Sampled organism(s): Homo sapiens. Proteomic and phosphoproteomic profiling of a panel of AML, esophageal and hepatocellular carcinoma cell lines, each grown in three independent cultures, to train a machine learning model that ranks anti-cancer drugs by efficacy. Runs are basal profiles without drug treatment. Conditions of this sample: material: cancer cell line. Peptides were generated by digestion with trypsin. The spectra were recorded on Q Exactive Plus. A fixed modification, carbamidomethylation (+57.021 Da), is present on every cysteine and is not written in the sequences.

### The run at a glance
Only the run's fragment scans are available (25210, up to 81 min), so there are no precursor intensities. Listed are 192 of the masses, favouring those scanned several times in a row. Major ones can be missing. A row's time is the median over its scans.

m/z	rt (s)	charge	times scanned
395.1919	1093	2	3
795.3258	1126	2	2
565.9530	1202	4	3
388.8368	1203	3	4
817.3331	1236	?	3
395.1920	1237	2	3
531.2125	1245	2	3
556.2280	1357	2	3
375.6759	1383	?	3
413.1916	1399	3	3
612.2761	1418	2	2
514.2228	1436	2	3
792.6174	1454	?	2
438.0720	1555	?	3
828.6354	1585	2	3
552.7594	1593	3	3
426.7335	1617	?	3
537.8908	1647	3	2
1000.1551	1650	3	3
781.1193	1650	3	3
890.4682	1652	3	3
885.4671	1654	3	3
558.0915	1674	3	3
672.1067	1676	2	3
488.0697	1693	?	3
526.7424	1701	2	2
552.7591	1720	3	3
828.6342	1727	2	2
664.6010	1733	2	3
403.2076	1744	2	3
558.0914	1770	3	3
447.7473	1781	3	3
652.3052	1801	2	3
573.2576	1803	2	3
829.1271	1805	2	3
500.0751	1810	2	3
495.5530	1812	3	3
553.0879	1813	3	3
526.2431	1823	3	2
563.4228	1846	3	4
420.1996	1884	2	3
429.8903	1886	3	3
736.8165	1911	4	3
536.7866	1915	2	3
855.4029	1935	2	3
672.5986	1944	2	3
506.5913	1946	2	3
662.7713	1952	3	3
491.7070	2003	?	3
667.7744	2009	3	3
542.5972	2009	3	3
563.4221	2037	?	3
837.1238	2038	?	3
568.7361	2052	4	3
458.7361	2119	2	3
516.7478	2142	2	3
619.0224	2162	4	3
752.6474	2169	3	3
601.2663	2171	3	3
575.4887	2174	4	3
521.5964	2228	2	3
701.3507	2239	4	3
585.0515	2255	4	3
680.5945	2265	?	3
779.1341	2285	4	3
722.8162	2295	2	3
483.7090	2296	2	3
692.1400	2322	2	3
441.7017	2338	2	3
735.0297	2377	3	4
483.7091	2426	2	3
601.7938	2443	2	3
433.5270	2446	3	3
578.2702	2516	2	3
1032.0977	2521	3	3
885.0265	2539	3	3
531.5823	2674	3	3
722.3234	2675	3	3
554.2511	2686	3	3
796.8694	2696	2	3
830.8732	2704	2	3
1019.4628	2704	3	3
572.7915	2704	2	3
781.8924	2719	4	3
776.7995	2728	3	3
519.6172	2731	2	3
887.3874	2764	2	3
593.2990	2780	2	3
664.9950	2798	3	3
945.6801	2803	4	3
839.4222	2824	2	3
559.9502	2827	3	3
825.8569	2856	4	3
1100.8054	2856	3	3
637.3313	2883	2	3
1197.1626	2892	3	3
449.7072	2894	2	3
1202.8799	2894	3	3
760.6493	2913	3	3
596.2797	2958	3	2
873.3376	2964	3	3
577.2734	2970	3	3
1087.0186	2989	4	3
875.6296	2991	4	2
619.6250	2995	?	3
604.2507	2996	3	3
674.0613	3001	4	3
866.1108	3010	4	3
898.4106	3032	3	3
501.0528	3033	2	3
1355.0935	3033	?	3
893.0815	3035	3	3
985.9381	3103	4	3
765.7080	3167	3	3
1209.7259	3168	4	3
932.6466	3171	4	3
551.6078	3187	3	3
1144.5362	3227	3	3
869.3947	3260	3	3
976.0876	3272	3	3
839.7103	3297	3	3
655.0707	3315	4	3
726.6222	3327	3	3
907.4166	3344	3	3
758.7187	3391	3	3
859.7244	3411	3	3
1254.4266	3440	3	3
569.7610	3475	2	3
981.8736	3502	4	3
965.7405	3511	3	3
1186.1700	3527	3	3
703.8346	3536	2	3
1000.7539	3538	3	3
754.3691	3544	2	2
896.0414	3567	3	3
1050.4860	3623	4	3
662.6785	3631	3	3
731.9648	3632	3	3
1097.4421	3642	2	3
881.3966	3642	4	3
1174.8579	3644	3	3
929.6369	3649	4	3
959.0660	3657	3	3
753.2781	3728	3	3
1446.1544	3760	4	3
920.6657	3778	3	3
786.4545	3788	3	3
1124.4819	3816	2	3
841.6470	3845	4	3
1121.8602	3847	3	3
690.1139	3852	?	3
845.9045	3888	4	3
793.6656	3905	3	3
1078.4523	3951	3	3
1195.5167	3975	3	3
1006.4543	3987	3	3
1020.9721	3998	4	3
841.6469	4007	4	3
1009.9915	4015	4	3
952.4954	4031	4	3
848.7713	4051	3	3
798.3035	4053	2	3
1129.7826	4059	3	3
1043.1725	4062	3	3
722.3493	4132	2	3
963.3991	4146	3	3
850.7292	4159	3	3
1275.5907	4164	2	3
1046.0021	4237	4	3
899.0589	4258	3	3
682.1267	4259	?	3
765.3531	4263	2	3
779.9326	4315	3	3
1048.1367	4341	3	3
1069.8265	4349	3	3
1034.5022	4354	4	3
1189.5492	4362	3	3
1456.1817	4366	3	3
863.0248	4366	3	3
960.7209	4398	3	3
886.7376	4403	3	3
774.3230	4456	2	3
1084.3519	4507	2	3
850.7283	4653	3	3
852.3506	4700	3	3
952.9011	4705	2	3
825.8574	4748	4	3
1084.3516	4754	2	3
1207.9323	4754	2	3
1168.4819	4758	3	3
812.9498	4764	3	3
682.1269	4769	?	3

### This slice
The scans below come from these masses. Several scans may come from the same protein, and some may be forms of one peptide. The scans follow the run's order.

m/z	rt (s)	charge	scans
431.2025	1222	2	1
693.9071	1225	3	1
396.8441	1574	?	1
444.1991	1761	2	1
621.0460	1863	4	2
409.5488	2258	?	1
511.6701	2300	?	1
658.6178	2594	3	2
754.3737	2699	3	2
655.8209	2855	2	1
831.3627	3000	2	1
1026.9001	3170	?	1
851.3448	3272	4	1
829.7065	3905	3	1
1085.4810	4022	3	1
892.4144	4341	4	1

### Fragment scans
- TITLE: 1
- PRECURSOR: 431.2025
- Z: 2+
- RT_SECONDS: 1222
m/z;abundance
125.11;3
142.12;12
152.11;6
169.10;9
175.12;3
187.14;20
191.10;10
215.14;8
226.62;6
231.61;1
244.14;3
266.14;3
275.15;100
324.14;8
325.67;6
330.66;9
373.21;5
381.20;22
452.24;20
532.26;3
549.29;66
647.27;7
Peak identities: 175.12: y1, 187.14: a2, 215.14: b2, 226.62: y4-H3PO4++, 244.14: y2-H3PO4, 275.15: y5-H3PO4++, 324.14: y5++, 325.67: y6-H3PO4++, 381.20: y3-H3PO4, 452.24: y4-H3PO4, 549.29: y5-H3PO4, 647.27: y5
Possible peptides:
- LTPAHS[Phospho]R - 99%

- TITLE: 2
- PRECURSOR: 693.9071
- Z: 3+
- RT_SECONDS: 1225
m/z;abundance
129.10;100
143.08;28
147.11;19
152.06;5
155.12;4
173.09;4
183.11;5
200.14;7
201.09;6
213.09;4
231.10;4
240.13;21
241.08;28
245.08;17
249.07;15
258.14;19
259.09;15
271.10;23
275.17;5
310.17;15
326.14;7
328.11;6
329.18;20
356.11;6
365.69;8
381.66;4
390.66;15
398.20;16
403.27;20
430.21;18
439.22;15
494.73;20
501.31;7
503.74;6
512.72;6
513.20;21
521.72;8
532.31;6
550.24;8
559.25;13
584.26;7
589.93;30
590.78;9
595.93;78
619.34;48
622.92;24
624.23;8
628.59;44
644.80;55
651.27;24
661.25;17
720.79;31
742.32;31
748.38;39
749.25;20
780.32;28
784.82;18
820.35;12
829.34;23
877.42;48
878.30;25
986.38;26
Peak identities: 129.10: y1-H2O, 147.11: y1, 183.11: b2-NH3, 200.14: b2, 258.14: y2-NH3, 275.17: y2, 310.17: y5++, 329.18: b3, 365.69: y6-H2O++, 398.20: b4-H3PO4, 403.27: y3, 430.21: y7-H2O++, 439.22: y7++, 494.73: y8-H2O++, 503.74: y8++, 532.31: y4, 559.25: y9-H2O++, 619.34: y5, 661.25: precursor-H3PO4+++, 748.38: y6, 877.42: y7
Possible peptides:
- KAES[Phospho]S[Phospho]S[Phospho]DEEEESEKQK - 90%

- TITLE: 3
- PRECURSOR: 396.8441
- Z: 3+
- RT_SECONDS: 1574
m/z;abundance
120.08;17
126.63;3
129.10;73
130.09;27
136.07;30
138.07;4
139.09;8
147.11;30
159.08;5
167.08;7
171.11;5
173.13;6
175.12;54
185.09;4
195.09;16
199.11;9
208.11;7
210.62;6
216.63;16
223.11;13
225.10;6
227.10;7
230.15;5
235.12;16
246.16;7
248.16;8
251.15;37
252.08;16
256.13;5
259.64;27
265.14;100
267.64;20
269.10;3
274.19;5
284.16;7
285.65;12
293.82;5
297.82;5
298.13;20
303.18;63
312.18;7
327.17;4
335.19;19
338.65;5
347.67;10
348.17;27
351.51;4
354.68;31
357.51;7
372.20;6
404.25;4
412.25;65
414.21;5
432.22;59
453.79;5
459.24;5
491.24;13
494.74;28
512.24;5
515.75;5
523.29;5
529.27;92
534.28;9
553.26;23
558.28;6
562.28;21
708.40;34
Peak identities: 175.12: y1, 195.09: b2, 256.13: y4-H2O++, 265.14: y4++, 303.18: y2, 414.21: y3-H2O, 432.22: y3, 491.24: b6-H3PO4, 512.24: y4-NH3, 529.27: y4
Possible peptides:
- GHS[Phospho]IGGAPEQR - 98%

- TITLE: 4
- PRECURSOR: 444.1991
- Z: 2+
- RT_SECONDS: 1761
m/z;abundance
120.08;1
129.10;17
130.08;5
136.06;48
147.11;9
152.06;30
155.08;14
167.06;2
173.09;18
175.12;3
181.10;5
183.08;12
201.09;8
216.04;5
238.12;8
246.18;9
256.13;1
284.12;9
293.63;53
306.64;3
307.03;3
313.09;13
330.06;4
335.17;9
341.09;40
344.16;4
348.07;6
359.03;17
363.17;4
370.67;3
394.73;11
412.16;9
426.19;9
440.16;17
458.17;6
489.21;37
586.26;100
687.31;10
Peak identities: 129.10: y1-H2O, 130.08: y1-NH3, 147.11: y1, 173.09: a2, 183.08: b2-H2O, 201.09: b2, 216.04: imm Y(ph), 246.18: y2, 284.12: b3-H2O, 293.63: y4++, 313.09: internal PY[Phospho]-CO, 341.09: internal PY[Phospho], 344.16: y5++, 370.67: y6-H2O++, 440.16: internal PY[Phospho]V, 489.21: y3, 586.26: y4, 687.31: y5
Possible peptides:
- EATPY[Phospho]VK - 99%

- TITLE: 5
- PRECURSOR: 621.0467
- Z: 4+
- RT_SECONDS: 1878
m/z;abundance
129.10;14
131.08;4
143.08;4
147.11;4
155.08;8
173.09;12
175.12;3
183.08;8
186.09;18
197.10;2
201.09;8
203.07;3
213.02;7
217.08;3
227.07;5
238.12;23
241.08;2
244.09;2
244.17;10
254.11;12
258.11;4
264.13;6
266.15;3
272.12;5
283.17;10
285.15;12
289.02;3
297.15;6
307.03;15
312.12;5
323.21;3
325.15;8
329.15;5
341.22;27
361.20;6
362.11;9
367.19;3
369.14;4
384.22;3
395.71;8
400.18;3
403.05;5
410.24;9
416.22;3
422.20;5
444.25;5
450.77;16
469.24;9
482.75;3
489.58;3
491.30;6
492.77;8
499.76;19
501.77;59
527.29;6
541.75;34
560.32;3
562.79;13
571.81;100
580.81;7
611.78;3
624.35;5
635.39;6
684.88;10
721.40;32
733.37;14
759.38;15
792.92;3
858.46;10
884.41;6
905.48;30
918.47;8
Peak identities: 129.10: y1-H2O, 147.11: y1, 173.09: a2, 183.08: b2-H2O, 201.09: b2, 244.09: internal GAD, 244.17: y2, 254.11: b3-H2O, 258.11: internal EAG, 266.15: internal PPA, 272.12: b3, 283.17: internal PGK, 323.21: y3-H2O, 325.15: b4-H2O, 329.15: internal AQE, 341.22: y3, 362.11: internal S[Phospho]PP, 367.19: y6++, 384.22: internal TPGK, 400.18: internal AAQE, 410.24: y4-H3PO4, 450.77: y9-H3PO4++, 469.24: internal PGKGE, 489.58: y14+++, 499.76: y9++, 635.39: y6-H3PO4, 684.88: y14-H3PO4++, 733.37: y6, 792.92: y16-H3PO4++
Possible peptides:
- EAAAQEAGADTPGKGEPPAPKS[Phospho]PPK - 90%

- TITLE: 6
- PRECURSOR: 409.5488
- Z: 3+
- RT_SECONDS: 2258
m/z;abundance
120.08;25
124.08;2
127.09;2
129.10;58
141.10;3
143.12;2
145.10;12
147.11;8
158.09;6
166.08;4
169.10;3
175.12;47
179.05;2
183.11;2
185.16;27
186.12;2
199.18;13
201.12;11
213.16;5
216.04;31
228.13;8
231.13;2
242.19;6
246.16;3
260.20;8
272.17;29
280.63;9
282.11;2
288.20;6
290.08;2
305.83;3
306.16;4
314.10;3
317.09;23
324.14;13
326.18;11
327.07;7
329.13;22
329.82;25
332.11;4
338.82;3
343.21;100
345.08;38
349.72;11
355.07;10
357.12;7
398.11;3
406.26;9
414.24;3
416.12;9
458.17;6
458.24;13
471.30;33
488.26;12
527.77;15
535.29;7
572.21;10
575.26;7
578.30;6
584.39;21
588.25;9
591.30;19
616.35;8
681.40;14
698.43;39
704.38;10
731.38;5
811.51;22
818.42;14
Peak identities: 145.10: a2, 158.09: y1-NH3, 175.12: y1, 216.04: imm Y(ph), 246.16: y2, 326.18: y3-NH3, 343.21: y3, 349.72: y6++, 398.11: b3-H2O, 406.26: y7++, 416.12: b3, 471.30: y4, 527.77: y8++, 572.21: internal TY[Phospho]IN, 578.30: y9++, 584.39: y5, 681.40: y6-NH3, 698.43: y6, 811.51: y7
Possible peptides:
- ATY[Phospho]INLKPAR - 98%

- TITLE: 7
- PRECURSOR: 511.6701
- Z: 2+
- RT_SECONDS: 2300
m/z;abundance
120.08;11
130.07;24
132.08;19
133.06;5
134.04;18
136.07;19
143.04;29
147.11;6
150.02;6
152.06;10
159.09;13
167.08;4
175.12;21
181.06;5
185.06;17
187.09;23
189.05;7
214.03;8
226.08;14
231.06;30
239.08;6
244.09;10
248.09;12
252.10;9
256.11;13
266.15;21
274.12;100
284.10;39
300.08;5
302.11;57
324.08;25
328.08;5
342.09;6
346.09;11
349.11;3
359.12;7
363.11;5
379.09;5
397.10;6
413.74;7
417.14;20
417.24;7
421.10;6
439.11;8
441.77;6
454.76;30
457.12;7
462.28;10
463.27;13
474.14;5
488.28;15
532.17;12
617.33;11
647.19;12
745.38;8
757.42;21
Peak identities: 134.04: y1, 159.09: imm W, 231.06: y2-NH3, 248.09: y2, 274.12: a2, 284.10: b2-H2O, 302.11: b2, 346.09: internal DDD, 359.12: y3-NH3, 417.14: b3, 474.14: y4-NH3, 532.17: b4, 647.19: b5
Possible peptides:
- DWDDDQND - 99%

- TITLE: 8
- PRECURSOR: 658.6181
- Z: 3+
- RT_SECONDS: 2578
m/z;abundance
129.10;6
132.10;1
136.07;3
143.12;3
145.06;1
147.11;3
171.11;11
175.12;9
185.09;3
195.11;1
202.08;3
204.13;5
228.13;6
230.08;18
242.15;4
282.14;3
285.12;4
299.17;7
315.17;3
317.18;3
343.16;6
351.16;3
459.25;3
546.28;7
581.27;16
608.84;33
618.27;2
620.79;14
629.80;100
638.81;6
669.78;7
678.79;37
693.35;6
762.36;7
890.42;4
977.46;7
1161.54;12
Peak identities: 143.12: a2, 145.06: internal GS, 171.11: b2, 175.12: y1, 185.09: internal PS, 195.11: internal PP, 202.08: internal GGS, 228.13: b3, 282.14: internal PPS, 315.17: b4, 459.25: y3, 546.28: y4, 581.27: y10-H3PO4++, 618.27: b7, 629.80: y11-H3PO4++, 669.78: y11-H2O++, 678.79: y11++, 693.35: y5, 762.36: y6-H3PO4, 890.42: y7-H3PO4, 977.46: y8-H3PO4, 1161.54: y10-H3PO4
Possible peptides:
- LGGSTSDPPSSQS[Phospho]FSFHR - 95%

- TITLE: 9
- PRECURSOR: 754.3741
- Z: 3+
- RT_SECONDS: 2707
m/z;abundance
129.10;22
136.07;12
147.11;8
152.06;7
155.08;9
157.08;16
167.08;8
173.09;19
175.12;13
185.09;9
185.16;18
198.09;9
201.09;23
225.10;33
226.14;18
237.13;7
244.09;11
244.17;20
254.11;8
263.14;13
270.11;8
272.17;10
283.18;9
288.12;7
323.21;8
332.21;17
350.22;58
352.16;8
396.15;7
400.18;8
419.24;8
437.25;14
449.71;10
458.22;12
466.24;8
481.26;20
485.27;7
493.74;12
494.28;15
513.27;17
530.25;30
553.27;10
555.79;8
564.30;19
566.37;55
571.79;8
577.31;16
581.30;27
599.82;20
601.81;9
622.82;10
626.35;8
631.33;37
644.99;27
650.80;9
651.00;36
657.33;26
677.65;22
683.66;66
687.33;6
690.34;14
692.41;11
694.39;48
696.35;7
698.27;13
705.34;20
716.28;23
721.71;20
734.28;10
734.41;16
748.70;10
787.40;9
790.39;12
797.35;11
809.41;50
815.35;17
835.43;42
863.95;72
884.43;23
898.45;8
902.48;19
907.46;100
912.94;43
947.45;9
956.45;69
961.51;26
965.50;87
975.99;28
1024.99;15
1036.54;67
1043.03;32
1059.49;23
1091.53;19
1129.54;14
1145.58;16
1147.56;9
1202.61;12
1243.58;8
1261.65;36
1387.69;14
Peak identities: 155.08: internal GP, 173.09: internal AT, 175.12: y1, 185.16: a2, 225.10: internal HS, 237.13: internal VH, 283.18: internal PGK, 332.21: b3-H2O, 350.22: b3, 419.24: b4-H2O, 437.25: b4, 494.28: b5, 564.30: b12-H3PO4++, 581.30: y5, 599.82: b13-H3PO4++, 622.82: y12-NH3++, 631.33: y12++, 683.66: y20+++, 694.39: y6, 721.71: precursor-H3PO4+++, 748.70: precursor-NH3+++, 809.41: y7, 835.43: b18-H3PO4++, 863.95: y18-H3PO4++, 884.43: b18++, 902.48: b10-H3PO4, 907.46: y19-H3PO4++, 912.94: y18++, 947.45: y19-H2O++, 956.45: y19++, 965.50: y9, 975.99: y20-H3PO4++, 1024.99: y20++, 1036.54: y10, 1261.65: y12, 1387.69: y14-H3PO4
Possible peptides:
- LVHSGPGKGS[Phospho]PQAGVDLSFATR - 99%

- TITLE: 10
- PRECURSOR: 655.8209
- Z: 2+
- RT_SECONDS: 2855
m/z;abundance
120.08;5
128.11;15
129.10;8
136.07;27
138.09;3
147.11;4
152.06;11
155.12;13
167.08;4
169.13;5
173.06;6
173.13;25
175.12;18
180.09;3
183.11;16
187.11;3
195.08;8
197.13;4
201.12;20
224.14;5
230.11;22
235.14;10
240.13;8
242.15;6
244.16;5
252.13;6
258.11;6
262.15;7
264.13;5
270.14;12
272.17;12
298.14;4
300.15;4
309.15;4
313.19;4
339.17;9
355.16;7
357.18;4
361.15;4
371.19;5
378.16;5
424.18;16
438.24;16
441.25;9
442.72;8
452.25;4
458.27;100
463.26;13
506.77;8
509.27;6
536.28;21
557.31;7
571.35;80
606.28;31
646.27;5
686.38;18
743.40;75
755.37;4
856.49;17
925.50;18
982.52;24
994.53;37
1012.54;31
Peak identities: 169.13: internal PV-CO, 173.06: internal GD, 173.13: a2, 175.12: y1, 183.11: b2-H2O, 187.11: internal VS, 197.13: internal PV, 201.12: b2, 262.15: y2, 270.14: b3-H2O, 357.18: b4-H3PO4, 441.25: y4-NH3, 458.27: y4, 463.26: y9-H3PO4++, 506.77: y10-H3PO4++, 571.35: y5, 686.38: y6, 743.40: y7, 856.49: y8, 925.50: y9-H3PO4, 1012.54: y10-H3PO4
Possible peptides:
- VTSS[Phospho]LGDIPVSR - 95%

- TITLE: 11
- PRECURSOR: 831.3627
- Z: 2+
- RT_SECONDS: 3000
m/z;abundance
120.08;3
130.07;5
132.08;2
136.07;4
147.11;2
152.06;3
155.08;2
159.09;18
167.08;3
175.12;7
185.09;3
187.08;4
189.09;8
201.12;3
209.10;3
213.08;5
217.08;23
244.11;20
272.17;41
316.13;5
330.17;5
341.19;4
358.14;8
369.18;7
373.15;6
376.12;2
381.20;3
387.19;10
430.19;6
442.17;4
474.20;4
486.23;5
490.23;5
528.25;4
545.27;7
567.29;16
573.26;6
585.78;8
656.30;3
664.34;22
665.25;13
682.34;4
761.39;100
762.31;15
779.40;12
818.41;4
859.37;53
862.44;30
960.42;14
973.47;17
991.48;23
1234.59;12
Peak identities: 159.09: imm W, 175.12: y1, 189.09: a2, 217.08: b2, 244.11: internal GW, 272.17: y2, 316.13: internal WE, 330.17: b3, 341.19: y3-H3PO4, 369.18: b4-H2O, 373.15: internal GWE, 381.20: y7-H3PO4++, 387.19: b4, 430.19: y7++, 474.20: internal GWET, 486.23: internal EIGW, 545.27: a5, 567.29: y5-H3PO4, 573.26: b5, 664.34: y6-H3PO4, 761.39: y7-H3PO4, 859.37: y7, 862.44: y8-H3PO4, 960.42: y8, 991.48: y9-H3PO4, 1234.59: y11-H3PO4
Possible peptides:
- SEIGWETPPPES[Phospho]PR - 99%

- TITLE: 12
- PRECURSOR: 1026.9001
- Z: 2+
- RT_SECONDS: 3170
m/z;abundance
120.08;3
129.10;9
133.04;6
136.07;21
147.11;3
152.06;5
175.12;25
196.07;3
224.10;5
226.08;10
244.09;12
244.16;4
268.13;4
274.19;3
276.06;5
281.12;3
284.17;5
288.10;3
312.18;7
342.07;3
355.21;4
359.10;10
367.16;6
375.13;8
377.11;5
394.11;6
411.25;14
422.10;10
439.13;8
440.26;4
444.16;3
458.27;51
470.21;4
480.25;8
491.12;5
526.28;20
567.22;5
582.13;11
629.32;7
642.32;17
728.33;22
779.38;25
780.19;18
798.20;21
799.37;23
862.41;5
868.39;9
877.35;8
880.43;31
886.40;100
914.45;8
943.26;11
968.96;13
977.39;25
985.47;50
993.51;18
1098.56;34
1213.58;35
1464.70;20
Peak identities: 175.12: y1, 244.09: b3-H3PO4, 312.18: y2, 342.07: b3, 375.13: b4-H3PO4, 411.25: y3, 526.28: y4, 728.33: y6, 799.37: y7, 868.39: y8-H2O, 886.40: y8, 985.47: y9, 1098.56: y10, 1213.58: y11
Possible peptides:
- SSS[Phospho]MS[Phospho]SIDLVSASDDVHR - 30%
- SS[Phospho]SMS[Phospho]SIDLVSASDDVHR - 20%
- SSS[Phospho]MSS[Phospho]IDLVSASDDVHR - 15%
- S[Phospho]SSMS[Phospho]SIDLVSASDDVHR - 15%
The peaks do not settle the modification site.

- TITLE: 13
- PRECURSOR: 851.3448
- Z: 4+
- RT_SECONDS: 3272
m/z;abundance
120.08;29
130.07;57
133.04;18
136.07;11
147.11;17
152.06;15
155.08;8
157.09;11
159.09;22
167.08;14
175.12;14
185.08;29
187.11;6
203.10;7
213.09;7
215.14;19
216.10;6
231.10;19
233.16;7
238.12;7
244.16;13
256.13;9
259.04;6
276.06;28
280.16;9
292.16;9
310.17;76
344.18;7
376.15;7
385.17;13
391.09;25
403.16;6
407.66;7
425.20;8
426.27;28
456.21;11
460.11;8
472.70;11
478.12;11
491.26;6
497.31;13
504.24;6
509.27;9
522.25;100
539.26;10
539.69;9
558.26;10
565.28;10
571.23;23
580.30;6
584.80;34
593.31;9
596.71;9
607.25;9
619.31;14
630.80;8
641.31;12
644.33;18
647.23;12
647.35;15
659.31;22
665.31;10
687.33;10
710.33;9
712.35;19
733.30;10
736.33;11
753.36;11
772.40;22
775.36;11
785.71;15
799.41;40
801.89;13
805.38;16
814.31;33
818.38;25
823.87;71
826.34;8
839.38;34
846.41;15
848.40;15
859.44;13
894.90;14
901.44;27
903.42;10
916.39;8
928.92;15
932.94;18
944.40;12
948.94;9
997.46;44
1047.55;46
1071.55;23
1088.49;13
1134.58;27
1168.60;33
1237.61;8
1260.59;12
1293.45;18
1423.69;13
Peak identities: 133.04: a1, 147.11: y1, 155.08: internal PG, 159.09: imm W, 213.09: internal PD, 216.10: internal NT, 238.12: internal PSA-H2O, 256.13: internal PSA, 276.06: b2, 292.16: y2-H2O, 310.17: y2, 376.15: internal PDY, 385.17: internal PSAE, 391.09: b3, 407.66: b7-H3PO4++, 425.20: y3, 460.11: b4-H2O, 478.12: b4, 504.24: y4-H2O, 522.25: y4, 539.69: b9-H2O++, 571.23: internal PSAEAD, 584.80: y10++, 596.71: b10-H2O++, 607.25: b11-H3PO4++, 619.31: y11-H3PO4++, 641.31: y5-H2O, 647.23: b11-H2O++, 647.35: internal PGLELH, 659.31: y5, 712.35: y12-H3PO4++, 733.30: internal PRT[Phospho]PSN, 772.40: y6, 805.38: y14-H3PO4++, 814.31: b7-H3PO4, 901.44: y7, 948.94: y17-H3PO4++, 997.46: y18-H3PO4++, 1071.55: y9, 1168.60: y10, 1293.45: b11-H2O, 1423.69: y12-H3PO4
Possible peptides:
- CDDSPRT[Phospho]PSNTPSAEADWS[Phospho]PGLELHPDYK - 70%
- CDDS[Phospho]PRTPSNTPSAEADWS[Phospho]PGLELHPDYK - 25%
The peaks do not settle the modification site.

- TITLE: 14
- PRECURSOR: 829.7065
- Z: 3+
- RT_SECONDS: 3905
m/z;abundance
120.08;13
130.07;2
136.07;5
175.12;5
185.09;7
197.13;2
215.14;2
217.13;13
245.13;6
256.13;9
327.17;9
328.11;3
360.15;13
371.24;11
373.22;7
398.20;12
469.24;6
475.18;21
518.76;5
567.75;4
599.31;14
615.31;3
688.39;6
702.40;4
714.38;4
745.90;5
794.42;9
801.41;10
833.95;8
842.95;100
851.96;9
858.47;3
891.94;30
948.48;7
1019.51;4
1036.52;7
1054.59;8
Peak identities: 120.08: imm F, 175.12: y1, 217.13: internal PF-CO, 245.13: internal PF, 328.11: b3, 360.15: internal DPF, 373.22: y3, 475.18: b4, 518.76: y9-H3PO4++, 567.75: y9++, 599.31: y5, 688.39: y12-H3PO4++, 745.90: y13-H3PO4++, 794.42: y14-H3PO4++, 842.95: y15-H3PO4++, 891.94: y15++, 1036.52: y9-H3PO4
Possible peptides:
- DDPFDDPPDLLIPDRS[Phospho]PEPTR - 99%

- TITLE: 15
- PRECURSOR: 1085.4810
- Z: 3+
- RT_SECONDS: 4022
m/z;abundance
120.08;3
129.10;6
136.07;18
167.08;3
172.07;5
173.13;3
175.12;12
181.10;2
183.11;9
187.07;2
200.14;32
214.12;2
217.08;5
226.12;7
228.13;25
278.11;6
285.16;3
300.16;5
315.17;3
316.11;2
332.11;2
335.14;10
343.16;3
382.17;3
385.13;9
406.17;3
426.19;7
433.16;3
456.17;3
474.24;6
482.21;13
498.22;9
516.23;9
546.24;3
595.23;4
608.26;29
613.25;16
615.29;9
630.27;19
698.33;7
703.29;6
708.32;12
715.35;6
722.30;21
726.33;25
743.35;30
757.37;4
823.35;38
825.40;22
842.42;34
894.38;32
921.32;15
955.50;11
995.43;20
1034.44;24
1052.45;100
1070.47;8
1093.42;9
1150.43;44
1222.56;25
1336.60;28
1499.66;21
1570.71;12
Peak identities: 120.08: imm F, 136.07: imm Y, 172.07: internal NG, 175.12: y1, 187.07: internal DA, 200.14: a2, 214.12: internal AAA, 217.08: internal SE, 228.13: b2, 278.11: internal YN, 300.16: internal DAL, 315.17: b3, 316.11: y4-H2O++, 332.11: internal SED, 335.14: y2, 406.17: internal AYNG, 426.19: b4-H2O, 433.16: internal SSEE, 482.21: y3, 498.22: y9-H3PO4++, 608.26: y5-H3PO4, 613.25: b6-NH3, 630.27: b6, 715.35: a7, 722.30: y6-H3PO4, 726.33: b7-NH3, 743.35: b7, 823.35: y7-H3PO4, 825.40: b8-NH3, 842.42: b8, 894.38: y8-H3PO4, 921.32: y7, 955.50: b9, 995.43: y9-H3PO4, 1052.45: y10-H3PO4, 1093.42: y9, 1150.43: y10, 1222.56: y12-H3PO4, 1336.60: y13-H3PO4, 1499.66: y14-H3PO4, 1570.71: y30++
Possible peptides:
- NLSEDALVLSSEEGAAAYNGIGTATNGS[Phospho]FCR - 99%

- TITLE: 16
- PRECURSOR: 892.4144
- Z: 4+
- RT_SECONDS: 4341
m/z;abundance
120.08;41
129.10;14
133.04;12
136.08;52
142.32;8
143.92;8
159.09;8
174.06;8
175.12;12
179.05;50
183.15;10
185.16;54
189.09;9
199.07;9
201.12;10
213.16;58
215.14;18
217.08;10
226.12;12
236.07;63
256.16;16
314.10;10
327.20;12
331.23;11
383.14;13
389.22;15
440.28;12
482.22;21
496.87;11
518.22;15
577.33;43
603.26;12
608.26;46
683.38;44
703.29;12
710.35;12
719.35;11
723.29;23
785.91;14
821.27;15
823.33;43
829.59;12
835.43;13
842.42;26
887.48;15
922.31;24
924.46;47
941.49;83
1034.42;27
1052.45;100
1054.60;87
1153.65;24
Peak identities: 120.08: imm F, 133.04: imm C(cam), 136.08: imm Y, 175.12: y1, 185.16: a2, 189.09: internal SE-CO, 199.07: internal SE-H2O, 201.12: internal LS, 213.16: b2, 217.08: internal SE, 327.20: internal LVN, 440.28: internal LVNL, 482.22: y3, 608.26: y5-H3PO4, 924.46: b9-NH3, 941.49: b9, 1052.45: y10-H3PO4, 1153.65: b11
Possible peptides:
- VLVNLSEDALVLSSEEGAAAYNGIGTATNGS[Phospho]FCR selected as M+1 - 35%

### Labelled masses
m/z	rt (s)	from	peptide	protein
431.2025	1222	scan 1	LTPAHS[Phospho]R	FMNL1
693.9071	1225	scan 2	KAES[Phospho]S[Phospho]S[Phospho]DEEEESEKQK	PHIP
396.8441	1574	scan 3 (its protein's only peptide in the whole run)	GHS[Phospho]IGGAPEQR	ATG16L2 (rests on one peptide)
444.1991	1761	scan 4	EATPY[Phospho]VK	SNTB1
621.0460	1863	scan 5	EAAAQEAGADTPGKGEPPAPKS[Phospho]PPK	FMNL1
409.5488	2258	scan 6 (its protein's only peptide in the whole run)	ATY[Phospho]INLKPAR	CUEDC2 (rests on one peptide)
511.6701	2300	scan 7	DWDDDQND	CCT8
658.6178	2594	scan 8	LGGSTSDPPSSQS[Phospho]FSFHR	SNTB1
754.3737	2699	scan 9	LVHSGPGKGS[Phospho]PQAGVDLSFATR	SNTB1
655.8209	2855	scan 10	VTSS[Phospho]LGDIPVSR	GGA2
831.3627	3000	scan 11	SEIGWETPPPES[Phospho]PR	SNTB1
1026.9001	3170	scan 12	SSS[Phospho]MS[Phospho]SIDLVSASDDVHR (only a guess)	CERT1, if the peptide is right
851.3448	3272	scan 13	CDDSPRT[Phospho]PSNTPSAEADWS[Phospho]PGLELHPDYK (site uncertain)	SAMHD1
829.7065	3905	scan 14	DDPFDDPPDLLIPDRS[Phospho]PEPTR	PPIL4
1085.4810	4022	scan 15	NLSEDALVLSSEEGAAAYNGIGTATNGS[Phospho]FCR	SNTB1
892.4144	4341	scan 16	VLVNLSEDALVLSSEEGAAAYNGIGTATNGS[Phospho]FCR selected as M+1 (only a guess)	SNTB1, if the peptide is right

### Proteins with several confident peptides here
- Scans 1 and 5: 2 peptides of Formin-like protein 1 (FMNL1, O95466). These scans cover residues 206-212 and 1010-1034 of its 1100 residues.
- Scans 4, 8, 9, 11 and 15: 5 peptides of Beta-1-syntrophin (SNTB1, Q13884). These scans cover residues 40-70, 196-202, 208-239 and 380-401 of its 538 residues. Scan 16 may belong here too.